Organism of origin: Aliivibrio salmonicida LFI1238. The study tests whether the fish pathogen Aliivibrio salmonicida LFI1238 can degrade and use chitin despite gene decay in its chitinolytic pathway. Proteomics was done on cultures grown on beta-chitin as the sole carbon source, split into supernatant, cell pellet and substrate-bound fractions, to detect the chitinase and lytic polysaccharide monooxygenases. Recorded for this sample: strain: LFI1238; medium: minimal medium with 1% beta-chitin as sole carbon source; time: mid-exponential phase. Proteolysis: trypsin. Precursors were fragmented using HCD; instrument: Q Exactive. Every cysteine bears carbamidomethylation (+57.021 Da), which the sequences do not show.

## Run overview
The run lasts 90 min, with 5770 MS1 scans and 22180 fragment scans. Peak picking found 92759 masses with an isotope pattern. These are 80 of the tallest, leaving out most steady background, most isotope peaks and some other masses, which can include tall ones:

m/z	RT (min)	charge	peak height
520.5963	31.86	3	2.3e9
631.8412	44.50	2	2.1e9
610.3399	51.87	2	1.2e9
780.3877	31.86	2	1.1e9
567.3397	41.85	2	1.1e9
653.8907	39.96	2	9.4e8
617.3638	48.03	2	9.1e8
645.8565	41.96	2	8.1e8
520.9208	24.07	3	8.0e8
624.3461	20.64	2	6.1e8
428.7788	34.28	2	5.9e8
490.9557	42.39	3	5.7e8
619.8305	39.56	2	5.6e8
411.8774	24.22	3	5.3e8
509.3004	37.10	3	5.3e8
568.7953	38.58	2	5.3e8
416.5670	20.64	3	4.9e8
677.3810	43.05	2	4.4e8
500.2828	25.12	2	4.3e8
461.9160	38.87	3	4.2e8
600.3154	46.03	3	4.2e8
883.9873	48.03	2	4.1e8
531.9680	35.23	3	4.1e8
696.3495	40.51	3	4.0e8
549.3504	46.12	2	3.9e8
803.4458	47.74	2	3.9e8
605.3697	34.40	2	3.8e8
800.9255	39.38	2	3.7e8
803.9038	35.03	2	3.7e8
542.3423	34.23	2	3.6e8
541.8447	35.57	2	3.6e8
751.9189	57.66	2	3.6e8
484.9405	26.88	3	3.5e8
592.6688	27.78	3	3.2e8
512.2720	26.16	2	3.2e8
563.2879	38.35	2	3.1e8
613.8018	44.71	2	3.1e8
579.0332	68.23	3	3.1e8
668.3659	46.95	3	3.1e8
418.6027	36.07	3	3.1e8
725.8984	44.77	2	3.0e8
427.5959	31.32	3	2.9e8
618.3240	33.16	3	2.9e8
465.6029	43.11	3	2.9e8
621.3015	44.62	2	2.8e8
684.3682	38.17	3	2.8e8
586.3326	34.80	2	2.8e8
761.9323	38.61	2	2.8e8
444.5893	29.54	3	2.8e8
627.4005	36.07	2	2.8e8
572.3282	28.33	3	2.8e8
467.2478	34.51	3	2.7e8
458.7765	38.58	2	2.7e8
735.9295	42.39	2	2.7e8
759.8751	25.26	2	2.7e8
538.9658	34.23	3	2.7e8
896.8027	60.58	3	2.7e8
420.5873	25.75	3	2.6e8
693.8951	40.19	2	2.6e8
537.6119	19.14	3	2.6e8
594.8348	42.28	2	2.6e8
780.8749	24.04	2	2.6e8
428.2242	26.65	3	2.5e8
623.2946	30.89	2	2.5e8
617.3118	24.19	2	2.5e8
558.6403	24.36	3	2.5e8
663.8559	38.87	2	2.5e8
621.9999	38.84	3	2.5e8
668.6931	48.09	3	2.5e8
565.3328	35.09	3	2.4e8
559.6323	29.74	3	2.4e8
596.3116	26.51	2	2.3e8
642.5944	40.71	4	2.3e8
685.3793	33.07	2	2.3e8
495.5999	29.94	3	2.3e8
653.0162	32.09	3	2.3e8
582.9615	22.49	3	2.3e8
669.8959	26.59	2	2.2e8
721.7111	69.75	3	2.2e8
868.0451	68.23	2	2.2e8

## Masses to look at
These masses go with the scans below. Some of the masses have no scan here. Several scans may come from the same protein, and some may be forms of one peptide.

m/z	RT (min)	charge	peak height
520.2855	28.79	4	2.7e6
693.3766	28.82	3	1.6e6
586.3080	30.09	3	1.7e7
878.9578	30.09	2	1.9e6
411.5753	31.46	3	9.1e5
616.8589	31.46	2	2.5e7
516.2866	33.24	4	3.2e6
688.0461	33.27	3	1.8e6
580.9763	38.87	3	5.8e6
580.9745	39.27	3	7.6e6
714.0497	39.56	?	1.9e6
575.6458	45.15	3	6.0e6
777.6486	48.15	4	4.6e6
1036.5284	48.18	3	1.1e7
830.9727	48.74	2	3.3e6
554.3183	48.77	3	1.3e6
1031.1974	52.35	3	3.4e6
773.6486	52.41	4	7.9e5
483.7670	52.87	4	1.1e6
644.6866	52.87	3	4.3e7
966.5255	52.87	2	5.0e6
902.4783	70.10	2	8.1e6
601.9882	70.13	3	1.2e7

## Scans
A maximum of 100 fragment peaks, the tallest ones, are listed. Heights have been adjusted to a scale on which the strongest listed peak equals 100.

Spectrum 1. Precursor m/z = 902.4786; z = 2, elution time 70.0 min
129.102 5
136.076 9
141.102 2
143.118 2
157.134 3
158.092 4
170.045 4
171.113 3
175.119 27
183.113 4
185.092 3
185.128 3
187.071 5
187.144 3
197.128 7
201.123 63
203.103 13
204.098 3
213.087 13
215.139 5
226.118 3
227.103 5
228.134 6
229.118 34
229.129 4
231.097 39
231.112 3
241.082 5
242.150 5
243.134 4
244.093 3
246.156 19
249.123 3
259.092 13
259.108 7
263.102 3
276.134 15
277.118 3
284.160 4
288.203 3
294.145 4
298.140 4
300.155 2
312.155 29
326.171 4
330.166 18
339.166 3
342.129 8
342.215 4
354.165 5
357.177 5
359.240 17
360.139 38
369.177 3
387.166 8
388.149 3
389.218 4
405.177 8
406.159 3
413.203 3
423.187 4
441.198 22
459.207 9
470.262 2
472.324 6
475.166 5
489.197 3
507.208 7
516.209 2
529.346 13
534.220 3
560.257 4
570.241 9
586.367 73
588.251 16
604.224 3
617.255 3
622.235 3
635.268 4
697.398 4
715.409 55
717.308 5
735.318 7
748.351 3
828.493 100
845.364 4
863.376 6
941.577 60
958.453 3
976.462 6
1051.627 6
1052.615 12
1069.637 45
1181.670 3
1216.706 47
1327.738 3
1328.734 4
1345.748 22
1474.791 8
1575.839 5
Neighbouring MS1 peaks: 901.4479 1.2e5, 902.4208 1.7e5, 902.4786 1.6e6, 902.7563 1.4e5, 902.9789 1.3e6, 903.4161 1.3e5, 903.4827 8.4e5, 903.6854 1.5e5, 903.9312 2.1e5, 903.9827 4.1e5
ID: DITEEFQILEGGLLAR (confidence 0.99)
From: DNA-directed RNA polymerase subunit beta (rpoB, B6ENR3)
Matched peaks: 143.118 [int GL-CO], 157.134 [int LA-CO], 158.092 [y1-NH3], 171.113 [int GL], 175.119 [y1], 185.128 [int LA], 187.071 [int EG], 187.144 [int IT-CO], 197.128 [int IT-H2O], 201.123 [a2], 203.103 [int TE-CO], 213.087 [int TE-H2O], 215.139 [int IT], 228.134 [int GGL], 229.118 [b2], 229.129 [y2-NH3], 231.097 [int TE], 241.082 [int EE-H2O], 242.150 [int QI], 243.134 [int LE], 244.093 [int EGG], 246.156 [y2], 249.123 [int EF-CO], 259.092 [int EE], 259.108 [int EF-H2O], 276.134 [int FQ], 277.118 [int EF], 300.155 [int LEG], 312.155 [b3-H2O], 330.166 [b3], 342.129 [int TEE-H2O], 342.215 [y3-NH3], 357.177 [int LEGG], 359.240 [y3], 360.139 [int TEE], 387.166 [int EFQ-H2O], 388.149 [int EEF-H2O], 389.218 [int FQI], 405.177 [int EFQ], 406.159 [int EEF], 441.198 [b4-H2O], 459.207 [b4], 472.324 [y4], 507.208 [int TEEF], 529.346 [y5], 534.220 [int EEFQ], 560.257 [a5], 570.241 [b5-H2O], 586.367 [y6], 588.251 [b5], 697.398 [y7-H2O], 715.409 [y7], 717.308 [b6-H2O], 735.318 [b6], 828.493 [y8], 845.364 [b7-H2O], 863.376 [b7], 941.577 [y9], 958.453 [b8-H2O], 976.462 [b8], 1051.627 [y10-H2O], 1052.615 [y10-NH3], 1069.637 [y10], 1216.706 [y11], 1327.738 [y12-H2O], 1328.734 [y12-H2O M+1], 1345.748 [y12], 1474.791 [y13], 1575.839 [y14]

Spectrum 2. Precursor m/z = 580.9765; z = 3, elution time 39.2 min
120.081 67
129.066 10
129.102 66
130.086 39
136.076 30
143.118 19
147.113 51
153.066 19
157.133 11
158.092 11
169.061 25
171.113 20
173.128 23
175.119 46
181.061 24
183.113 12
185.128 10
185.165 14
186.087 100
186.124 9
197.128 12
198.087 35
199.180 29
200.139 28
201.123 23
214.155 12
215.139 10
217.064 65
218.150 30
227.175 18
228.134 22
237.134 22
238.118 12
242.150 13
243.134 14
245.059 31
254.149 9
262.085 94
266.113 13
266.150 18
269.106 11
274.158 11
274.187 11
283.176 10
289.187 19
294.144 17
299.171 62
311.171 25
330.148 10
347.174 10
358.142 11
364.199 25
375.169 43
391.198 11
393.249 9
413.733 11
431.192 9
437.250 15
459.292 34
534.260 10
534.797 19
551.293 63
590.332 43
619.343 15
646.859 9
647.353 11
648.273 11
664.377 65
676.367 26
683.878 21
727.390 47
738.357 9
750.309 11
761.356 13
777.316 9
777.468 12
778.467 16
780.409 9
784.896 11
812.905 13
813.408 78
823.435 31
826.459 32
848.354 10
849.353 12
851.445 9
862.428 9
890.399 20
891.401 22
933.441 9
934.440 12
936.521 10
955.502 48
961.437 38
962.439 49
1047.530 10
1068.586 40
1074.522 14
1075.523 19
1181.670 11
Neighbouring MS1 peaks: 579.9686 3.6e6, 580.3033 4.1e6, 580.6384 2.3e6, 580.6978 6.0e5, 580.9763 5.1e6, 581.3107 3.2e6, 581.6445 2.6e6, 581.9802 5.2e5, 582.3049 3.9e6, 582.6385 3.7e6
ID: M[Oxidation]NIGQILEVHMGLAAK (confidence 0.99)
From: DNA-directed RNA polymerase subunit beta (rpoB, B6ENR3)
Matched peaks: 129.102 [y1-H2O], 130.086 [y1-NH3], 147.113 [y1], 198.087 [b2-CH4SO], 200.139 [y2-H2O], 201.123 [y2-NH3], 218.150 [y2], 242.150 [int GLA], 245.059 [b2-NH3], 262.085 [b2], 289.187 [y3], 299.171 [int IGQ], 311.171 [b3-CH4SO], 347.174 [a3], 358.142 [b3-NH3], 364.199 [y7²⁺], 375.169 [b3], 413.733 [y8²⁺], 459.292 [y5], 534.797 [y10²⁺], 590.332 [y6], 646.859 [y12-NH3²⁺], 683.878 [y13²⁺], 727.390 [y7], 826.459 [y8], 955.502 [y9], 1068.586 [y10], 1181.670 [y11]
Probable second peptide in the scan: IGGDRFDEAIINYVR, charge 3, m/z 579.97; its peaks: 171.113 [b2], 175.119 [y1], 228.134 [b3], 274.187 [y2], 437.250 [y3], 551.293 [y4], 664.377 [y5], 761.356 [b7], 890.399 [b8], 961.437 [b9], 1074.522 [b10]

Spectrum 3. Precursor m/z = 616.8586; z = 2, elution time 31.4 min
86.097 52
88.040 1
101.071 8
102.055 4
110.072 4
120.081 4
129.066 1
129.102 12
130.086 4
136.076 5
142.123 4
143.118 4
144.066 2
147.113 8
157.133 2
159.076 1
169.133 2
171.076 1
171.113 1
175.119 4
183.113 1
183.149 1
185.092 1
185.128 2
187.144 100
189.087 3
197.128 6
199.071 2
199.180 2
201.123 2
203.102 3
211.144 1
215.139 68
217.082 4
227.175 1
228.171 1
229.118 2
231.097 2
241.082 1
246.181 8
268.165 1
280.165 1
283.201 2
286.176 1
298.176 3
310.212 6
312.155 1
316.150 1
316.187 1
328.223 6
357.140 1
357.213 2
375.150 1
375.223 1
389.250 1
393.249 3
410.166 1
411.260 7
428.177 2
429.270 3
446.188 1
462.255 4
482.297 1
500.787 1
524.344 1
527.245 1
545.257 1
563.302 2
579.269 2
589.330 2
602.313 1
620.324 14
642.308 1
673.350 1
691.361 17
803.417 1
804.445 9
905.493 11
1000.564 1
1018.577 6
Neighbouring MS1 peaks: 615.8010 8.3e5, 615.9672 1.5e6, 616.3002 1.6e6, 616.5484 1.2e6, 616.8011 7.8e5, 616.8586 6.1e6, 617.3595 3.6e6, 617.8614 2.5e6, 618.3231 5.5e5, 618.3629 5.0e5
ID: TLLTLAGTSEVK (confidence 0.99)
From: DNA-directed RNA polymerase subunit beta (rpoB, B6ENR3)
Matched peaks: 86.097 [immonium L/I], 101.071 [int AG-CO], 102.055 [immonium E], 129.066 [int AG], 129.102 [y1-H2O], 130.086 [y1-NH3], 147.113 [y1], 157.133 [int LA-CO], 159.076 [int GT], 171.076 [int TS-H2O], 185.128 [int LA], 187.144 [a2], 189.087 [int TS], 197.128 [b2-H2O], 199.071 [int SE-H2O], 199.180 [int LL-CO], 201.123 [int EV-CO], 215.139 [b2], 217.082 [int SE], 227.175 [int LL], 228.171 [y2-H2O], 229.118 [int EV], 246.181 [y2], 268.165 [int TLA-H2O], 286.176 [int TLA], 310.212 [b3-H2O], 316.150 [int SEV], 328.223 [b3], 357.213 [y3-H2O], 375.150 [int GTSE], 375.223 [y3], 411.260 [b4-H2O], 429.270 [b4], 462.255 [y4], 500.787 [y10-H2O²⁺], 524.344 [b5-H2O], 563.302 [y5], 602.313 [y6-H2O], 620.324 [y6], 673.350 [y7-H2O], 691.361 [y7], 804.445 [y8], 905.493 [y9], 1000.564 [y10-H2O], 1018.577 [y10]

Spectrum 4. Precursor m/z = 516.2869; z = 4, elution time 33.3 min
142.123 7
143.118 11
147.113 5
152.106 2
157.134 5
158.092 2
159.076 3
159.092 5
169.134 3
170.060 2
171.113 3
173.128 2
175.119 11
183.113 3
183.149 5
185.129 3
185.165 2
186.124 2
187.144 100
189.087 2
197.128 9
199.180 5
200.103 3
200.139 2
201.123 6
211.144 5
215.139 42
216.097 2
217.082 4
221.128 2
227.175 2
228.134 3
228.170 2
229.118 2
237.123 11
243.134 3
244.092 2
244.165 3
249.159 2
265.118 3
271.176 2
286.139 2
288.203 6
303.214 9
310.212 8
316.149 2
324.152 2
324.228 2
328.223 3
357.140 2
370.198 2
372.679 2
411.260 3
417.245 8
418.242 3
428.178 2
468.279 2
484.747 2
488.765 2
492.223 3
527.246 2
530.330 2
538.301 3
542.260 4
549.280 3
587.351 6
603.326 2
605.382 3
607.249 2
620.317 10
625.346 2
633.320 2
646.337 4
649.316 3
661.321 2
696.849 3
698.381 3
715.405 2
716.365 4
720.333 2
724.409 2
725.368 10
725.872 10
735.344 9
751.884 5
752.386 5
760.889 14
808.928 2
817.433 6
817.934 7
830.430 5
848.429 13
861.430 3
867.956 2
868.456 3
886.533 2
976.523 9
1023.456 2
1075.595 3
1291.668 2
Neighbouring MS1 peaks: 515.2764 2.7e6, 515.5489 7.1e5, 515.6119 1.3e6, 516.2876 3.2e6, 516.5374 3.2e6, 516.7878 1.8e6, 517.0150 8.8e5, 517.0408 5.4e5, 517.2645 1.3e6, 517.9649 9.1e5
Compared with scan 3, this peptide measures about 829.42 Da heavier. The peaks in common include that scan's b2, b3 and y1. Moved by the same mass: that scan's y2 to 1075.595 (y9 here), y4 to 1291.668 (y11 here).
ID: TLLTLAGTSEVKLDAMDRK (confidence 0.99)
From: DNA-directed RNA polymerase subunit beta (rpoB, B6ENR3)
Matched peaks: 147.113 [y1], 157.134 [int LA-CO], 159.076 [int GT], 185.129 [int LA], 187.144 [a2], 189.087 [int TS], 197.128 [b2-H2O], 199.180 [int LL-CO], 201.123 [int EV-CO], 215.139 [b2], 217.082 [int SE], 227.175 [int LL], 228.170 [int VK], 229.118 [int EV], 303.214 [y2], 310.212 [b3-H2O], 316.149 [int SEV], 328.223 [b3], 411.260 [b4-H2O], 418.242 [y3], 488.765 [y8²⁺], 538.301 [y9²⁺], 549.280 [y4], 620.317 [y5], 646.337 [y11²⁺], 716.365 [y13-H2O²⁺], 725.368 [y13²⁺], 725.872 [y13²⁺ M+1], 735.344 [y6], 751.884 [y14-H2O²⁺], 752.386 [y14-H2O²⁺ M+1], 760.889 [y14²⁺], 817.433 [y15²⁺], 817.934 [y15²⁺ M+1], 848.429 [y7], 867.956 [y16²⁺], 868.456 [y16²⁺ M+1], 976.523 [y8], 1075.595 [y9], 1291.668 [y11]
Probable second peptide in the scan: TYSNWKENVIDQGIEIR, charge 4, m/z 517.01; its peaks: 175.119 [y1], 265.118 [b2], 288.203 [y2], 417.245 [y3], 530.330 [y4], 587.351 [y5], 715.405 [y6], 830.430 [y7], 1023.456 [b8]

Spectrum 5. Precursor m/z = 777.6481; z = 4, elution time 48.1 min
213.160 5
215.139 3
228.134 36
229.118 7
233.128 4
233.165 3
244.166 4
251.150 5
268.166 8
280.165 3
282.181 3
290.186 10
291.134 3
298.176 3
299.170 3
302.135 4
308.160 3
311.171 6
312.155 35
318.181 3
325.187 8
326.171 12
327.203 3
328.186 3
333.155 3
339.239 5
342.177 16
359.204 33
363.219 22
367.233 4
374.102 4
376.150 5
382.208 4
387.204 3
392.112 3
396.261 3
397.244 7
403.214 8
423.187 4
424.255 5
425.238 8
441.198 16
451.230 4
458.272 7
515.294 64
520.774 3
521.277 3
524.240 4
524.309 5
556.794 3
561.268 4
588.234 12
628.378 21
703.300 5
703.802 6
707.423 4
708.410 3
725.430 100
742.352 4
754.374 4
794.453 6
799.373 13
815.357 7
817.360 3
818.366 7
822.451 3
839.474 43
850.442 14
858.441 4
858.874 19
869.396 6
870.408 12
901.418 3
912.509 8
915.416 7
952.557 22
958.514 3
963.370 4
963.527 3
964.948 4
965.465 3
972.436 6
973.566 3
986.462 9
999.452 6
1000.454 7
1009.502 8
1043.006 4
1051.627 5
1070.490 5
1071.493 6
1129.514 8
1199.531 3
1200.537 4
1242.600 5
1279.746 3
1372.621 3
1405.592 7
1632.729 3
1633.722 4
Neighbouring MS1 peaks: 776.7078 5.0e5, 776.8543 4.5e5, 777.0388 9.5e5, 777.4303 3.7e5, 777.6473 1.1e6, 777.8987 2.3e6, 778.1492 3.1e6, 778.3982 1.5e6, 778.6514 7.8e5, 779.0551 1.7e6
ID: INPVEDM[Oxidation]PYDEKGQPVDIVLNPLGVPSR (confidence 0.99)
From: DNA-directed RNA polymerase subunit beta (rpoB, B6ENR3)
Matched peaks: 213.160 [int IV], 228.134 [b2], 229.118 [int VE], 268.166 [int PLG], 308.160 [b3-NH3], 311.171 [int NPV], 312.155 [int PVD], 325.187 [b3], 326.171 [int PVE], 327.203 [int VLN], 328.186 [int VDI], 342.177 [y3-NH3], 359.204 [y3], 363.219 [y7²⁺], 367.233 [int PLGV], 374.102 [int EDM[Oxidation]-H2O], 376.150 [int PYD], 382.208 [int GQPV], 392.112 [int EDM[Oxidation]], 396.261 [a4], 424.255 [b4], 425.238 [int PVDI], 441.198 [int PVED], 458.272 [y4], 515.294 [y5], 524.309 [int PVDIV], 588.234 [int PVEDM[Oxidation]], 628.378 [y6], 707.423 [y7-H2O], 708.410 [y7-NH3], 725.430 [y7], 815.357 [b7], 822.451 [y8-NH3], 839.474 [y8], 952.557 [y9], 972.436 [b17²⁺], 1051.627 [y10], 1279.746 [y12], 1632.729 [b14], 1633.722 [b14 M+1]

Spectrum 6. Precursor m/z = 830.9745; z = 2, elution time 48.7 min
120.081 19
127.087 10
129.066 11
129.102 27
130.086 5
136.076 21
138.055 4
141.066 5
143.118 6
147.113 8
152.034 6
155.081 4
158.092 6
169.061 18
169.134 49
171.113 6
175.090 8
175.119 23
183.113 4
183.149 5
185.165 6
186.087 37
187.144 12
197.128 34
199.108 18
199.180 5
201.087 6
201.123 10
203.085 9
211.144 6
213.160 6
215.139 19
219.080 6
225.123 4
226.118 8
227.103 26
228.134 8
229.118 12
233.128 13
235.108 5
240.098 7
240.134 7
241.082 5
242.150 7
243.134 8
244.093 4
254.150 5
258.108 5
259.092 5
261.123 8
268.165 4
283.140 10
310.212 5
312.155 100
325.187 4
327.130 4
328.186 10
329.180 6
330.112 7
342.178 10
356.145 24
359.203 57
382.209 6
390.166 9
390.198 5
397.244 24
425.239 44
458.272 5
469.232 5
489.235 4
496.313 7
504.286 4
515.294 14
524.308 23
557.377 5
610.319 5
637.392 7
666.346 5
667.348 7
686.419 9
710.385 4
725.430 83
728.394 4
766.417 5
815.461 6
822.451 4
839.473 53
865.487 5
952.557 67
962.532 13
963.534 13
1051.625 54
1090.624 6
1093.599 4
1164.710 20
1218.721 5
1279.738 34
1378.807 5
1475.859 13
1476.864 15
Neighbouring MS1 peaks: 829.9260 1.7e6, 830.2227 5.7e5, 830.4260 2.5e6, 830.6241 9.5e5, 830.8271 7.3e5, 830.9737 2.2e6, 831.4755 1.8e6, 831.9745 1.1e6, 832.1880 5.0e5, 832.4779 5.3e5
Relative to scan 5, this peptide measures about 1446.63 Da lighter. Recurring here: that scan's y3, y4, y5, y7, y8, y9, y10 and y12.
ID: GQPVDIVLNPLGVPSR (confidence 0.99)
From: DNA-directed RNA polymerase subunit beta (rpoB, B6ENR3)
Matched peaks: 158.092 [a2], 169.061 [b2-NH3], 175.119 [y1], 186.087 [b2], 254.150 [int GVP], 268.165 [int PLG], 283.140 [b3], 312.155 [int PVD], 325.187 [int QPV], 328.186 [int VDI], 342.178 [y3-NH3], 359.203 [y3], 382.209 [b4], 425.239 [int PVDI], 458.272 [y4], 515.294 [y5], 524.308 [int PVDIV], 610.319 [b6], 637.392 [int PVDIVL], 725.430 [y7], 839.473 [y8], 952.557 [y9], 1051.625 [y10], 1164.710 [y11], 1279.738 [y12], 1378.807 [y13], 1475.859 [y14], 1476.864 [y14 M+1]

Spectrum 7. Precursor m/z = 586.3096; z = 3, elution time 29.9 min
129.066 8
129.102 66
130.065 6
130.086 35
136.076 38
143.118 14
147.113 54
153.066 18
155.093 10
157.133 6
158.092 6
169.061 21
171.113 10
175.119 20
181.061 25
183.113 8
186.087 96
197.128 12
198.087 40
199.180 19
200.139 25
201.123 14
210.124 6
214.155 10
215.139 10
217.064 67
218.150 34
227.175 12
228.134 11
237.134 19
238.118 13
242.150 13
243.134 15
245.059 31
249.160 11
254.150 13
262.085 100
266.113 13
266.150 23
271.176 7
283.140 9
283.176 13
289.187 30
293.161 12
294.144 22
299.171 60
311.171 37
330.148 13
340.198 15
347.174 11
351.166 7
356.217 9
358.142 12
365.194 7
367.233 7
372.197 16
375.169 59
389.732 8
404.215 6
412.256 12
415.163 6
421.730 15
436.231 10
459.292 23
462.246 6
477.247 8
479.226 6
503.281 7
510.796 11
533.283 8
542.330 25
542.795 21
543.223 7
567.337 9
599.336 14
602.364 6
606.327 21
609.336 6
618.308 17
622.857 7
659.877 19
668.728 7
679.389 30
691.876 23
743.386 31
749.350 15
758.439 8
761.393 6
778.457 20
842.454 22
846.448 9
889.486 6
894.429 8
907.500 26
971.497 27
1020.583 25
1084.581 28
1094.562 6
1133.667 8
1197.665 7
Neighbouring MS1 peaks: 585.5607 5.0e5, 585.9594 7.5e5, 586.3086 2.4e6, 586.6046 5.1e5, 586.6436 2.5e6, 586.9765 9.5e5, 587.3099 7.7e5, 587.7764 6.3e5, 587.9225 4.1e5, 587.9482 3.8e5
Relative to scan 2, this peptide measures about 16.00 Da heavier. Recurring here: that scan's b2, b3, y1, y2, y3 and y5. Shifted by that mass, divided by the ion's charge: scan 2's y6 to 606.327, y7 to 743.386, y7²⁺ to 372.197, y8 to 842.454, y8²⁺ to 421.730.
ID: M[Oxidation]NIGQILEVHM[Oxidation]GLAAK (confidence 0.99)
From: DNA-directed RNA polymerase subunit beta (rpoB, B6ENR3)
Matched peaks: 129.102 [y1-H2O], 130.086 [y1-NH3], 147.113 [y1], 198.087 [b2-CH4SO], 200.139 [y2-H2O], 201.123 [y2-NH3], 218.150 [y2], 242.150 [int GLA], 245.059 [b2-NH3], 262.085 [b2], 271.176 [y3-H2O], 289.187 [y3], 299.171 [int IGQ], 311.171 [b3-CH4SO], 340.198 [y7-CH4SO²⁺], 347.174 [a3], 356.217 [int ILE], 358.142 [b3-NH3], 372.197 [y7²⁺], 375.169 [b3], 389.732 [y8-CH4SO²⁺], 412.256 [int IGQI], 415.163 [b4-NH3], 421.730 [y8²⁺], 459.292 [y5], 477.247 [y9-H2O²⁺], 510.796 [y10-CH4SO²⁺], 542.330 [y6-CH4SO], 542.795 [y10²⁺], 543.223 [b5-NH3], 567.337 [y11-CH4SO²⁺], 599.336 [y11²⁺], 606.327 [y6], 609.336 [b6-CH4SO], 659.877 [y13-CH4SO²⁺], 679.389 [y7-CH4SO], 691.876 [y13²⁺], 743.386 [y7], 778.457 [y8-CH4SO], 842.454 [y8], 907.500 [y9-CH4SO], 971.497 [y9], 1020.583 [y10-CH4SO], 1084.581 [y10], 1133.667 [y11-CH4SO], 1197.665 [y11]

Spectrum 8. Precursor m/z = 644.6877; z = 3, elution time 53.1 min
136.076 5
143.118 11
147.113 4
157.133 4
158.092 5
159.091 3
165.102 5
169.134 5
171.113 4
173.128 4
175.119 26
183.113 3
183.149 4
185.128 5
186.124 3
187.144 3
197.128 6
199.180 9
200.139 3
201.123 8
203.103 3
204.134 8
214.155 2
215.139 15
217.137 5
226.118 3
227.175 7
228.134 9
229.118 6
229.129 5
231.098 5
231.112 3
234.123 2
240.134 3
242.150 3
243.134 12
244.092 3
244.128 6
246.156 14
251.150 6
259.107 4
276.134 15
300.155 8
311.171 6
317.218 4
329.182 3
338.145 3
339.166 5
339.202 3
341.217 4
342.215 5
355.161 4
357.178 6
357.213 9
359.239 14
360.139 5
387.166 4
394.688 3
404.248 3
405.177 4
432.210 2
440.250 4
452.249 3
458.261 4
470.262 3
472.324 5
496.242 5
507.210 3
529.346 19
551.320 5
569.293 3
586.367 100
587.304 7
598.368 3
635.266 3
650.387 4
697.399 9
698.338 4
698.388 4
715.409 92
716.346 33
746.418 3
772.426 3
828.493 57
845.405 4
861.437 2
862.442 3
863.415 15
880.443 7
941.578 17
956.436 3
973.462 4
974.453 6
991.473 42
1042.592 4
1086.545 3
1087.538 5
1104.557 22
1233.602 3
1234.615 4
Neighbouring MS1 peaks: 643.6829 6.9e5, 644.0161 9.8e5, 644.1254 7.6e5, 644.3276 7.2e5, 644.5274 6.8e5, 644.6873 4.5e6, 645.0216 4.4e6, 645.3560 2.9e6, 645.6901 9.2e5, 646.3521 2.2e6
Compared with scan 1, this peptide measures about 128.10 Da heavier. Shared peaks include that scan's y2, y3, y4, y5, y6, y7, y8 and y9. Shifted by that mass: scan 1's b2 to 357.213 (b3 here), b3 to 458.261 (b4 here), b4 to 587.304 (b5 here), b5 to 716.346 (b6 here), b6 to 863.415 (b7 here).
ID: KDITEEFQILEGGLLAR (confidence 0.99)
From: DNA-directed RNA polymerase subunit beta (rpoB, B6ENR3)
Matched peaks: 143.118 [int GL-CO], 157.133 [int LA-CO], 158.092 [y1-NH3], 171.113 [int GL], 175.119 [y1], 185.128 [int LA], 187.144 [int IT-CO], 197.128 [int IT-H2O], 199.180 [int IL-CO], 201.123 [int DI-CO], 203.103 [int TE-CO], 214.155 [int QI-CO], 215.139 [int IT], 226.118 [b2-H2O], 227.175 [int IL], 228.134 [int GGL], 229.118 [int DI], 229.129 [y2-NH3], 231.098 [int TE], 242.150 [int QI], 243.134 [int LE], 244.092 [int EGG], 244.128 [b2], 246.156 [y2], 276.134 [int FQ], 300.155 [int LEG], 339.202 [b3-H2O], 341.217 [int GGLL], 342.215 [y3-NH3], 357.178 [int LEGG], 357.213 [b3], 359.239 [y3], 360.139 [int TEE], 387.166 [int EFQ-H2O], 405.177 [int EFQ], 432.210 [b7²⁺], 440.250 [b4-H2O], 458.261 [b4], 472.324 [y4], 496.242 [b8²⁺], 507.210 [int TEEF], 529.346 [y5], 569.293 [b5-H2O], 586.367 [y6], 587.304 [b5], 697.399 [y7-H2O], 698.338 [b6-H2O], 698.388 [y7-NH3], 715.409 [y7], 716.346 [b6], 828.493 [y8], 845.405 [b7-H2O], 863.415 [b7], 941.578 [y9], 973.462 [b8-H2O], 974.453 [b8-NH3], 991.473 [b8], 1086.545 [b9-H2O], 1087.538 [b9-NH3], 1104.557 [b9]

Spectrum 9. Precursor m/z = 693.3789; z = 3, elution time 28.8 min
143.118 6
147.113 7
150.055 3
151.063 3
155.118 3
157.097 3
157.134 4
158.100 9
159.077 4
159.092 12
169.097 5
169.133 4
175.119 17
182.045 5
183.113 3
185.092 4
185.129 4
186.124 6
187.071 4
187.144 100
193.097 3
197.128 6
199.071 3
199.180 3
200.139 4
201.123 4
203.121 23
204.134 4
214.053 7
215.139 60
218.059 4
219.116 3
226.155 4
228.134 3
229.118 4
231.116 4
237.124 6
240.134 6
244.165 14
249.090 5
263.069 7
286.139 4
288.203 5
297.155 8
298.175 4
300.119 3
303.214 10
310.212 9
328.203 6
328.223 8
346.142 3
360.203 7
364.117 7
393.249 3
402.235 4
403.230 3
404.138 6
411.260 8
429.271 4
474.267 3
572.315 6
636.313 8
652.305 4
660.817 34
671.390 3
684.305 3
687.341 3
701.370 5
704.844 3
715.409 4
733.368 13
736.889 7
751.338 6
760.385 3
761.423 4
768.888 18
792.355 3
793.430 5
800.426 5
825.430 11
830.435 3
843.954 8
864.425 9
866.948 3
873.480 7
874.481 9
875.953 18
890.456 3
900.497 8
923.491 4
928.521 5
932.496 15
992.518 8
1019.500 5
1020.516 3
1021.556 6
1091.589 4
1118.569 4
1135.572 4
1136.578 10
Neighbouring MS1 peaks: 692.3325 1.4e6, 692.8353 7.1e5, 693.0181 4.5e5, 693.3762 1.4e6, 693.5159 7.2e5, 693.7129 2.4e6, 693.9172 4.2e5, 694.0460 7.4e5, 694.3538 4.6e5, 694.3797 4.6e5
Against scan 4, the neutral mass is about 16.00 Da heavier. Shared peaks include that scan's b2, b3, y1 and y2. Shifted by that mass: that scan's y5 to 636.313, y6 to 751.338, y7 to 864.425, y8 to 992.518, y9 to 1091.589.
ID: TLLTLAGTSEVKLDAM[Oxidation]DRK (confidence 0.99)
From: DNA-directed RNA polymerase subunit beta (rpoB, B6ENR3)
Matched peaks: 147.113 [y1], 157.134 [int LA-CO], 159.077 [int GT], 185.129 [int LA], 187.071 [int DA], 187.144 [a2], 197.128 [b2-H2O], 201.123 [int EV-CO], 215.139 [b2], 229.118 [int EV], 263.069 [int M[Oxidation]D], 303.214 [y2], 310.212 [b3-H2O], 328.223 [b3], 411.260 [b4-H2O], 429.271 [b4], 572.315 [y5-CH4SO], 636.313 [y5], 687.341 [y6-CH4SO], 701.370 [y13-CH4SO²⁺], 733.368 [y13²⁺], 736.889 [y14-CH4SO²⁺], 751.338 [y6], 768.888 [y14²⁺], 793.430 [y15-CH4SO²⁺], 800.426 [y7-CH4SO], 825.430 [y15²⁺], 843.954 [y16-CH4SO²⁺], 864.425 [y7], 866.948 [y16-H2O²⁺], 875.953 [y16²⁺], 900.497 [y17-CH4SO²⁺], 923.491 [y17-H2O²⁺], 928.521 [y8-CH4SO], 932.496 [y17²⁺], 992.518 [y8], 1091.589 [y9]
Probable second peptide in the scan: TM[Oxidation]DFGTEANIIR, charge 2, m/z 692.33; its peaks: 175.119 [y1], 249.090 [b2], 288.203 [y2], 364.117 [b3], 715.409 [y6], 873.480 [y8], 1135.572 [y10]

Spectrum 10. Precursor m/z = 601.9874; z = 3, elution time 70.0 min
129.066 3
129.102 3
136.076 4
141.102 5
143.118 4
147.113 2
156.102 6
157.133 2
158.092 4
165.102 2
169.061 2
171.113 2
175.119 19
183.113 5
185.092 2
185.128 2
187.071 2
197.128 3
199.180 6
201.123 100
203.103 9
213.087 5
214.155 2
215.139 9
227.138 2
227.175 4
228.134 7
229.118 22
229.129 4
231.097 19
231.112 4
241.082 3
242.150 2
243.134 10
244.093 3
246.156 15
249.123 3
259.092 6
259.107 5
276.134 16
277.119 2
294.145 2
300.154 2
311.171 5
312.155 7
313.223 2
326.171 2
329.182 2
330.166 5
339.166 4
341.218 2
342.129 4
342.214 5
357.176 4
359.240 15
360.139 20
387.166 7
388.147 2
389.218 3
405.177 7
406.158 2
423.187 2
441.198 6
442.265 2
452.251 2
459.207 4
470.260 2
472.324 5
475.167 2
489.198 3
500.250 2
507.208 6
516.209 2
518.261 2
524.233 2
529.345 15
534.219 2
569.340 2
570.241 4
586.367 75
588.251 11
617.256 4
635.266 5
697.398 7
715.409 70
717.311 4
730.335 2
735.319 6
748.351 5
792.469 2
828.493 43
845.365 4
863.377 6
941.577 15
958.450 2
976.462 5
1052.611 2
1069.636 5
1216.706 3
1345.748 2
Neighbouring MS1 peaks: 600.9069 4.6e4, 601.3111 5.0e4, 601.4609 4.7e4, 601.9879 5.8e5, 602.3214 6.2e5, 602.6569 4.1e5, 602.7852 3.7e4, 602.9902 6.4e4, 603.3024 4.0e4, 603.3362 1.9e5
The same neutral mass as scan 1, at another charge and at about the same time. The peaks in common include scan 1's y5, y6, y7, y8, y9, y10, y11 and y12.
ID: DITEEFQILEGGLLAR (confidence 0.99)
From: DNA-directed RNA polymerase subunit beta (rpoB, B6ENR3)
Matched peaks: 143.118 [int GL-CO], 157.133 [int LA-CO], 158.092 [y1-NH3], 169.061 [int EG-H2O], 171.113 [int GL], 175.119 [y1], 185.128 [int LA], 187.071 [int EG], 197.128 [int IT-H2O], 199.180 [int IL-CO], 201.123 [a2], 203.103 [int TE-CO], 213.087 [int TE-H2O], 214.155 [int QI-CO], 215.139 [int IT], 227.175 [int IL], 228.134 [int GGL], 229.118 [b2], 229.129 [y2-NH3], 231.097 [int TE], 241.082 [int EE-H2O], 242.150 [int QI], 243.134 [int LE], 244.093 [int EGG], 246.156 [y2], 249.123 [int EF-CO], 259.092 [int EE], 259.107 [int EF-H2O], 276.134 [int FQ], 277.119 [int EF], 300.154 [int LEG], 312.155 [b3-H2O], 330.166 [b3], 341.218 [int GGLL], 342.129 [int TEE-H2O], 342.214 [y3-NH3], 357.176 [int LEGG], 359.240 [y3], 360.139 [int TEE], 387.166 [int EFQ-H2O], 388.147 [int EEF-H2O], 389.218 [int FQI], 405.177 [int EFQ], 406.158 [int EEF], 441.198 [b4-H2O], 459.207 [b4], 472.324 [y4], 507.208 [int TEEF], 518.261 [int EFQI], 529.345 [y5], 534.219 [int EEFQ], 569.340 [y6-NH3], 570.241 [b5-H2O], 586.367 [y6], 588.251 [b5], 697.398 [y7-H2O], 715.409 [y7], 717.311 [b6-H2O], 735.319 [b6], 828.493 [y8], 845.365 [b7-H2O], 863.377 [b7], 941.577 [y9], 958.450 [b8-H2O], 976.462 [b8], 1052.611 [y10-NH3], 1069.636 [y10], 1216.706 [y11], 1345.748 [y12]

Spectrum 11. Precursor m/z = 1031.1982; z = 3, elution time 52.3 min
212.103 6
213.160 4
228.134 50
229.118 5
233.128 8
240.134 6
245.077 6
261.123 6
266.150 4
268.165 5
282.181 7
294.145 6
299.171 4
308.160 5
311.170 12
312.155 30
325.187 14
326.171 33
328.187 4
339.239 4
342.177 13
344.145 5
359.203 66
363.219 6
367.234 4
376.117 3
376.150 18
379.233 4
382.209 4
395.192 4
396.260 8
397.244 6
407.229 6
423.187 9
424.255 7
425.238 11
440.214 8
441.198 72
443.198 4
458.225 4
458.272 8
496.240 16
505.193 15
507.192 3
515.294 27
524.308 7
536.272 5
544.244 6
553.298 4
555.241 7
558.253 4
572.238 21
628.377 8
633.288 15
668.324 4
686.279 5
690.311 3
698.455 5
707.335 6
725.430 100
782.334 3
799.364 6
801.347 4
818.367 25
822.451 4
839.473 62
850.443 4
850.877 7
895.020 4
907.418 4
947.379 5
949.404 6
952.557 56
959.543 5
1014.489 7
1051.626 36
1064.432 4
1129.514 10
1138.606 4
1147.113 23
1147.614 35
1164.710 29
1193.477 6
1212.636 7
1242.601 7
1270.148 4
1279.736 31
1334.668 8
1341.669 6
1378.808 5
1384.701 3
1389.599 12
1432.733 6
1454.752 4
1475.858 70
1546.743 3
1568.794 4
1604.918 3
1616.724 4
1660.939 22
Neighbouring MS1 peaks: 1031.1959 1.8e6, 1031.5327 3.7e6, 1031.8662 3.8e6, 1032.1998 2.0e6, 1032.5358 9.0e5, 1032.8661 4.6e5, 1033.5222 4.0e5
Relative to scan 5, this peptide measures about 15.99 Da lighter. Shared peaks include scan 5's y5, y6, y7, y7²⁺, y8, y9, y10 and y12. Shifted by that mass: scan 5's b7 to 799.364, b14 to 1616.724.
ID: INPVEDMPYDEKGQPVDIVLNPLGVPSR (confidence 0.99)
From: DNA-directed RNA polymerase subunit beta (rpoB, B6ENR3)
Matched peaks: 212.103 [int NP], 213.160 [int IV], 228.134 [b2], 229.118 [int VE], 233.128 [int PY-CO], 245.077 [int ED], 261.123 [int PY], 268.165 [int PLG], 308.160 [b3-NH3], 311.170 [int NPV], 312.155 [int PVD], 325.187 [b3], 326.171 [int PVE], 328.187 [int VDI], 342.177 [y3-NH3], 344.145 [int VED], 359.203 [y3], 363.219 [y7²⁺], 367.234 [int PLGV], 376.117 [int EDM], 376.150 [int PYD], 382.209 [int GQPV], 396.260 [a4], 407.229 [b4-NH3], 424.255 [b4], 425.238 [int PVDI], 440.214 [int NPVE], 441.198 [int PVED], 458.272 [y4], 505.193 [int PYDE], 507.192 [int DMPY], 515.294 [y5], 524.308 [int PVDIV], 536.272 [b5-NH3], 553.298 [b5], 572.238 [int PVEDM], 628.377 [y6], 633.288 [int PYDEK], 668.324 [b6], 690.311 [int PYDEKG], 725.430 [y7], 782.334 [b7-NH3], 799.364 [b7], 822.451 [y8-NH3], 839.473 [y8], 895.020 [y17²⁺], 952.557 [y9], 959.543 [y18²⁺], 1051.626 [y10], 1138.606 [y21-NH3²⁺], 1147.113 [y21²⁺], 1147.614 [y21²⁺ M+1], 1164.710 [y11], 1212.636 [y22²⁺], 1270.148 [y23²⁺], 1279.736 [y12], 1334.668 [y24²⁺], 1378.808 [y13], 1432.733 [y26²⁺], 1475.858 [y14], 1616.724 [b14], 1660.939 [y16]

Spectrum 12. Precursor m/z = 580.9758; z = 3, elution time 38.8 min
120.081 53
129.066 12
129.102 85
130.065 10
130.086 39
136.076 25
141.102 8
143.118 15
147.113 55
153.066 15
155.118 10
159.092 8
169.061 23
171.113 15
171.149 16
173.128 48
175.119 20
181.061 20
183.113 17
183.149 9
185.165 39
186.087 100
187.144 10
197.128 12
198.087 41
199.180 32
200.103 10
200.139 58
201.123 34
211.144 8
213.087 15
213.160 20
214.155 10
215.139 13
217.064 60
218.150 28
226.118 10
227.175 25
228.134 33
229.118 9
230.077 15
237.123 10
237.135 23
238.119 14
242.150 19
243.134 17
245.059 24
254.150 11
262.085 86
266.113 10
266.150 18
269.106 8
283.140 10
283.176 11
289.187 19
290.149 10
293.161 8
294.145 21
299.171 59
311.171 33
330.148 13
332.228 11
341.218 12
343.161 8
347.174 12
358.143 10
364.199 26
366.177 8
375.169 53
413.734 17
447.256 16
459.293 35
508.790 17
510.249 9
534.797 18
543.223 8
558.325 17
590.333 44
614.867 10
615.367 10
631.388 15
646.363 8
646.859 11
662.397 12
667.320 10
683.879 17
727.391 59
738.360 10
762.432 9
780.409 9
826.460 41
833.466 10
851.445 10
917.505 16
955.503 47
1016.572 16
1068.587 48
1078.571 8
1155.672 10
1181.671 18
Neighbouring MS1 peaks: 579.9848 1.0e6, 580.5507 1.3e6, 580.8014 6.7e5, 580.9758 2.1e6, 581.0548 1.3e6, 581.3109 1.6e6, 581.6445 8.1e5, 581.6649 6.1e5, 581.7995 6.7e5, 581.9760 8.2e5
The same precursor as scan 2 and at about the same time. The peaks in common include scan 2's y7²⁺, y8, y8²⁺, y9, y10, y10²⁺, y11 and y13²⁺.
ID: M[Oxidation]NIGQILEVHMGLAAK (confidence 0.99)
From: DNA-directed RNA polymerase subunit beta (rpoB, B6ENR3)
Matched peaks: 129.102 [y1-H2O], 130.086 [y1-NH3], 147.113 [y1], 198.087 [b2-CH4SO], 200.139 [y2-H2O], 201.123 [y2-NH3], 218.150 [y2], 242.150 [int GLA], 245.059 [b2-NH3], 262.085 [b2], 289.187 [y3], 299.171 [int IGQ], 311.171 [b3-CH4SO], 347.174 [a3], 358.143 [b3-NH3], 364.199 [y7²⁺], 366.177 [int EVH], 375.169 [b3], 413.734 [y8²⁺], 459.293 [y5], 534.797 [y10²⁺], 543.223 [b5-NH3], 590.333 [y6], 646.363 [y12-H2O²⁺], 646.859 [y12-NH3²⁺], 683.879 [y13²⁺], 727.391 [y7], 826.460 [y8], 955.503 [y9], 1068.587 [y10], 1181.671 [y11]

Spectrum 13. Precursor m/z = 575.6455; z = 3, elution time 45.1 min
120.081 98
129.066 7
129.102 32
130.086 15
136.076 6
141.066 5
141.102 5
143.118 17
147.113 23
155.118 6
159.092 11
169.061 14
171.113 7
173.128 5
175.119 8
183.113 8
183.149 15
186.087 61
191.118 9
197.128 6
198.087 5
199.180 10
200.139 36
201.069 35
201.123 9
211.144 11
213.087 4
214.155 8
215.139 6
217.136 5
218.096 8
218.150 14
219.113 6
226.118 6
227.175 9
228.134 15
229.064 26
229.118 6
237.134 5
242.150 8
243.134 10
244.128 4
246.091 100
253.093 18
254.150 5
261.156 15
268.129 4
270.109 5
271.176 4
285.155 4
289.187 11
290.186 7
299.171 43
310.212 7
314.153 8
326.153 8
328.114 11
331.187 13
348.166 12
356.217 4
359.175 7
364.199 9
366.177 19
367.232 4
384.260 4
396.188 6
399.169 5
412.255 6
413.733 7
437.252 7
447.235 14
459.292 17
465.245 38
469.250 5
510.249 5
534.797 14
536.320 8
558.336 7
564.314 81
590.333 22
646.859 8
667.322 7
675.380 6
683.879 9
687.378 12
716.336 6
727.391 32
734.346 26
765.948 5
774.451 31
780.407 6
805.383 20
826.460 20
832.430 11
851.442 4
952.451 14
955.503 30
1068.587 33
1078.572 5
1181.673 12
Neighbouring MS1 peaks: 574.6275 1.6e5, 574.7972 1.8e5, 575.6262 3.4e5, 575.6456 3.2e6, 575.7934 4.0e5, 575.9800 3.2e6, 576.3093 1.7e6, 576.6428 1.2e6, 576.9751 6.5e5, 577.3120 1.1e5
Compared with scan 12, the neutral mass is about 15.99 Da lighter. Shared peaks include that scan's y7²⁺, y8, y8²⁺, y9, y10, y10²⁺, y11 and y13²⁺. Shifted by that mass: scan 12's b2 to 246.091, b3 to 359.175.
ID: MNIGQILEVHMGLAAK (confidence 0.99)
From: DNA-directed RNA polymerase subunit beta (rpoB, B6ENR3)
Matched peaks: 129.102 [y1-H2O], 130.086 [y1-NH3], 147.113 [y1], 200.139 [y2-H2O], 201.123 [y2-NH3], 218.096 [a2], 218.150 [y2], 229.064 [b2-NH3], 242.150 [int GLA], 246.091 [b2], 271.176 [y3-H2O], 285.155 [int NIG], 289.187 [y3], 299.171 [int IGQ], 356.217 [int ILE], 359.175 [b3], 364.199 [y7²⁺], 384.260 [y4-H2O], 399.169 [b4-NH3], 412.255 [int IGQI], 413.733 [y8²⁺], 459.292 [y5], 469.250 [y9-H2O²⁺], 534.797 [y10²⁺], 590.333 [y6], 646.859 [y12-NH3²⁺], 683.879 [y13²⁺], 727.391 [y7], 826.460 [y8], 955.503 [y9], 1068.587 [y10], 1181.673 [y11]
Probable second peptide in the scan: HDLVVPLFAGTEWNK, charge 3, m/z 575.97; its peaks: 253.093 [b2], 261.156 [y2], 366.177 [b3], 447.235 [y3], 465.245 [b4], 564.314 [b5], 734.346 [y6], 774.451 [b7], 805.383 [y7], 952.451 [y8]

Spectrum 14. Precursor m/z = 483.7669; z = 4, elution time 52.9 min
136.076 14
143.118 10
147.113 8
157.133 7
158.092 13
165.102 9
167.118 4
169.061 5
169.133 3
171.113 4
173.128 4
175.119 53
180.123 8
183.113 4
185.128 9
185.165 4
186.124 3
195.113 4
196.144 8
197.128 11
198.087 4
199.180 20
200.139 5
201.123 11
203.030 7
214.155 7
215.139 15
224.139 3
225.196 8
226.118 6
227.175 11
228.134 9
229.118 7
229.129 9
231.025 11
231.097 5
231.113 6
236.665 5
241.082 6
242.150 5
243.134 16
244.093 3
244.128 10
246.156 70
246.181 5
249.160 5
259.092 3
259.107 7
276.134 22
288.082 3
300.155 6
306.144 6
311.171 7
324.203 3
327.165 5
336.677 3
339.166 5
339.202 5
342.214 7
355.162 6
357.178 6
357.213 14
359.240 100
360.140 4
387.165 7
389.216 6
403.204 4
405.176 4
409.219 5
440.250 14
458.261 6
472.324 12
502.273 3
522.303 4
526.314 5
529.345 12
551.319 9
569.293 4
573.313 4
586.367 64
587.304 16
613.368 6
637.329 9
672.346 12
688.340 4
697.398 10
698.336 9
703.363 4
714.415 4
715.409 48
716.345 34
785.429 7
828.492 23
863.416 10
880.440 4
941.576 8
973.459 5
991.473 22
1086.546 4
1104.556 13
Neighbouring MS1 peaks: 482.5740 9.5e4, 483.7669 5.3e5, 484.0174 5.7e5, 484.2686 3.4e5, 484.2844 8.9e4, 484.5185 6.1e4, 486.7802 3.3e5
The same neutral mass as scan 8, at another charge and at about the same time. The peaks in common include scan 8's y2, y3, y4, y5, y6, y7, y8 and y9.
ID: KDITEEFQILEGGLLAR (confidence 0.99)
From: DNA-directed RNA polymerase subunit beta (rpoB, B6ENR3)
Matched peaks: 143.118 [int GL-CO], 157.133 [int LA-CO], 158.092 [y1-NH3], 171.113 [int GL], 175.119 [y1], 180.123 [y3²⁺], 185.128 [int LA], 197.128 [int IT-H2O], 199.180 [int IL-CO], 201.123 [int DI-CO], 214.155 [int QI-CO], 215.139 [int IT], 226.118 [b2-H2O], 227.175 [int IL], 228.134 [int GGL], 229.118 [int DI], 229.129 [y2-NH3], 231.097 [int TE], 236.665 [y4²⁺], 241.082 [int EE-H2O], 242.150 [int QI], 243.134 [int LE], 244.093 [int EGG], 244.128 [b2], 246.156 [y2], 259.092 [int EE], 276.134 [int FQ], 300.155 [int LEG], 339.202 [b3-H2O], 342.214 [y3-NH3], 357.178 [int LEGG], 357.213 [b3], 359.240 [y3], 360.140 [int TEE], 387.165 [int EFQ-H2O], 389.216 [int FQI], 405.176 [int EFQ], 440.250 [b4-H2O], 458.261 [b4], 472.324 [y4], 526.314 [y10-H2O²⁺], 529.345 [y5], 569.293 [b5-H2O], 586.367 [y6], 587.304 [b5], 697.398 [y7-H2O], 698.336 [b6-H2O], 715.409 [y7], 716.345 [b6], 828.492 [y8], 863.416 [b7], 941.576 [y9], 973.459 [b8-H2O], 991.473 [b8], 1086.546 [b9-H2O], 1104.556 [b9]

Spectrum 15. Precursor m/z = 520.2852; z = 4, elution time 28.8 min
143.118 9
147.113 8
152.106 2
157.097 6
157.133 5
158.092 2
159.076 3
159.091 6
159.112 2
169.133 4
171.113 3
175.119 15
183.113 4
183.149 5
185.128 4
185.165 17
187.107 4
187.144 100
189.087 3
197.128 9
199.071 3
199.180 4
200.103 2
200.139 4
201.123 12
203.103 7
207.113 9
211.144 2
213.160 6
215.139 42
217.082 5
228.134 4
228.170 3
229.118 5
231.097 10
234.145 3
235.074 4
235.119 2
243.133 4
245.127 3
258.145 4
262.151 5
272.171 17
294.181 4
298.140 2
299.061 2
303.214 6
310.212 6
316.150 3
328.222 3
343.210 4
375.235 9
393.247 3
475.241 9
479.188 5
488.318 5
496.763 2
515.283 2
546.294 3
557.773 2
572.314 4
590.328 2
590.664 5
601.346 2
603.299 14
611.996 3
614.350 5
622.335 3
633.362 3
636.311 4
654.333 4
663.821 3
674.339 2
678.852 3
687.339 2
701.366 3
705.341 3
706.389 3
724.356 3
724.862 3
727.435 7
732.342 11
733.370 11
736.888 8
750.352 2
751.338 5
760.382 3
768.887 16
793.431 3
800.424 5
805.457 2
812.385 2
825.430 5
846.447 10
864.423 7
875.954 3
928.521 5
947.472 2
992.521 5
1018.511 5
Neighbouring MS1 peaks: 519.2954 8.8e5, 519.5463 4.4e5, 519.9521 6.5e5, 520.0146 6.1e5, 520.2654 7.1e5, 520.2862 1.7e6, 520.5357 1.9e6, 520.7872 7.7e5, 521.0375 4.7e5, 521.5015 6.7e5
The same neutral mass as scan 9, in a different charge state and at about the same time. Recurring here: scan 9's y5, y6, y7, y8, y13²⁺, y14²⁺, y15²⁺ and y16²⁺.
ID: TLLTLAGTSEVKLDAM[Oxidation]DRK (confidence 0.99)
From: DNA-directed RNA polymerase subunit beta (rpoB, B6ENR3)
Matched peaks: 147.113 [y1], 187.144 [a2], 197.128 [b2-H2O], 215.139 [b2], 298.140 [int SEV-H2O], 303.214 [y2], 310.212 [b3-H2O], 316.150 [int SEV], 328.222 [b3], 496.763 [y8²⁺], 546.294 [y9²⁺], 572.314 [y5-CH4SO], 622.335 [y11-CH4SO²⁺], 636.311 [y5], 654.333 [y11²⁺], 687.339 [y6-CH4SO], 701.366 [y13-CH4SO²⁺], 724.356 [y13-H2O²⁺], 724.862 [y13-NH3²⁺], 733.370 [y13²⁺], 736.888 [y14-CH4SO²⁺], 751.338 [y6], 760.382 [y14-NH3²⁺], 768.887 [y14²⁺], 793.431 [y15-CH4SO²⁺], 800.424 [y7-CH4SO], 825.430 [y15²⁺], 864.423 [y7], 875.954 [y16²⁺], 928.521 [y8-CH4SO], 992.521 [y8]

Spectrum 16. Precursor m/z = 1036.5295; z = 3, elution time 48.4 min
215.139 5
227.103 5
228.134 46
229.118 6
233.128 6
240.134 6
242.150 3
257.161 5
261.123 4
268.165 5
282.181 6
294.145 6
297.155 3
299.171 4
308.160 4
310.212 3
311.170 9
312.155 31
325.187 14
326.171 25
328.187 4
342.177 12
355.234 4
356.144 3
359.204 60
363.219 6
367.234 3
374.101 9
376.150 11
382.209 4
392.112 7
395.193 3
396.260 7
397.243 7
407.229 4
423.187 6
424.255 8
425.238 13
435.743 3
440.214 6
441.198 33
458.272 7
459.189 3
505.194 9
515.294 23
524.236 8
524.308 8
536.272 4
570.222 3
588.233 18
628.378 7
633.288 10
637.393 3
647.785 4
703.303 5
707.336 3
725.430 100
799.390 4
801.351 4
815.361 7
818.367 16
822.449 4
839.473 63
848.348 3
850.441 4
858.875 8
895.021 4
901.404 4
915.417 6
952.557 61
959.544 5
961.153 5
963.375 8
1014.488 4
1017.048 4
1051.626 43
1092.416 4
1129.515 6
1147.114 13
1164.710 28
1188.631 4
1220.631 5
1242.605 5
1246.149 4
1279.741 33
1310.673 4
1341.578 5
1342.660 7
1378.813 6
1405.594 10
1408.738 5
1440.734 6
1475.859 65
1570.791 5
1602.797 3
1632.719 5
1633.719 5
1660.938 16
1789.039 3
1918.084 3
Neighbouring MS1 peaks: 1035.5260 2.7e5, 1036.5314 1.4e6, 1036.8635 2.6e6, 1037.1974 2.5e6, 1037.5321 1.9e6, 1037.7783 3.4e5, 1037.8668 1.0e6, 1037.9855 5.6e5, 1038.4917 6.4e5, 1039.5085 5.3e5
The same neutral mass as scan 5, in a different charge state and at about the same time. The peaks in common include that scan's y5, y6, y7, y7²⁺, y8, y9, y10 and y12.
ID: INPVEDM[Oxidation]PYDEKGQPVDIVLNPLGVPSR (confidence 0.99)
From: DNA-directed RNA polymerase subunit beta (rpoB, B6ENR3)
Matched peaks: 228.134 [b2], 229.118 [int VE], 233.128 [int PY-CO], 261.123 [int PY], 268.165 [int PLG], 308.160 [b3-NH3], 311.170 [int NPV], 312.155 [int PVD], 325.187 [b3], 326.171 [int PVE], 328.187 [int VDI], 342.177 [y3-NH3], 359.204 [y3], 363.219 [y7²⁺], 367.234 [int PLGV], 374.101 [int EDM[Oxidation]-H2O], 376.150 [int PYD], 382.209 [int GQPV], 392.112 [int EDM[Oxidation]], 396.260 [a4], 407.229 [b4-NH3], 424.255 [b4], 425.238 [int PVDI], 440.214 [int NPVE], 441.198 [int PVED], 458.272 [y4], 505.194 [int PYDE], 515.294 [y5], 524.308 [int PVDIV], 536.272 [b5-NH3], 588.233 [int PVEDM[Oxidation]], 628.378 [y6], 633.288 [int PYDEK], 637.393 [int PVDIVL], 725.430 [y7], 815.361 [b7], 822.449 [y8-NH3], 839.473 [y8], 895.021 [y17²⁺], 952.557 [y9], 959.544 [y18²⁺], 1017.048 [y19²⁺], 1051.626 [y10], 1147.114 [y21²⁺], 1164.710 [y11], 1188.631 [y22-CH4SO²⁺], 1220.631 [y22²⁺], 1279.741 [y12], 1310.673 [y24-CH4SO²⁺], 1342.660 [y24²⁺], 1378.813 [y13], 1440.734 [y26²⁺], 1475.859 [y14], 1632.719 [b14], 1633.719 [b14 M+1], 1660.938 [y16], 1789.039 [y17], 1918.084 [y18]

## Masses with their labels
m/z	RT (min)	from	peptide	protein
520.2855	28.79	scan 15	TLLTLAGTSEVKLDAM[Oxidation]DRK	rpoB
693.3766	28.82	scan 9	TLLTLAGTSEVKLDAM[Oxidation]DRK	rpoB
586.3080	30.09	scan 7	M[Oxidation]NIGQILEVHM[Oxidation]GLAAK	rpoB
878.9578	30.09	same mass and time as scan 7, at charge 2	M[Oxidation]NIGQILEVHM[Oxidation]GLAAK	rpoB
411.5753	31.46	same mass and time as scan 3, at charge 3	TLLTLAGTSEVK	rpoB
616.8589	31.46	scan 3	TLLTLAGTSEVK	rpoB
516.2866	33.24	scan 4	TLLTLAGTSEVKLDAMDRK	rpoB
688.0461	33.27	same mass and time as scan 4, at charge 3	TLLTLAGTSEVKLDAMDRK	rpoB
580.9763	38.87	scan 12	M[Oxidation]NIGQILEVHMGLAAK	rpoB
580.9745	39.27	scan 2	M[Oxidation]NIGQILEVHMGLAAK	rpoB
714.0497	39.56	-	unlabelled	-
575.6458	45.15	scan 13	MNIGQILEVHMGLAAK	rpoB
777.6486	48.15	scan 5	INPVEDM[Oxidation]PYDEKGQPVDIVLNPLGVPSR	rpoB
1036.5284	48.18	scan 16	INPVEDM[Oxidation]PYDEKGQPVDIVLNPLGVPSR	rpoB
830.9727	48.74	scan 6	GQPVDIVLNPLGVPSR	rpoB
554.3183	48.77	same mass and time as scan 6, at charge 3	GQPVDIVLNPLGVPSR	rpoB
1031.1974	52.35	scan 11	INPVEDMPYDEKGQPVDIVLNPLGVPSR	rpoB
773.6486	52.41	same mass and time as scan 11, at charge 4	INPVEDMPYDEKGQPVDIVLNPLGVPSR	rpoB
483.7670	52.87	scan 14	KDITEEFQILEGGLLAR	rpoB
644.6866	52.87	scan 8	KDITEEFQILEGGLLAR	rpoB
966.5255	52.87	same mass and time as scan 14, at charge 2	KDITEEFQILEGGLLAR	rpoB
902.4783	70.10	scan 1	DITEEFQILEGGLLAR	rpoB
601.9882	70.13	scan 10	DITEEFQILEGGLLAR	rpoB

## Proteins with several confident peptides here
- Scans 1, 2, 3, 4, 5, 6, 7, 8, 9, 10, 11, 12, 13, 14, 15 and 16: 7 peptides of DNA-directed RNA polymerase subunit beta (rpoB, B6ENR3). These scans cover residues 958-974, 977-995 and 1079-1122 of its 1342 residues.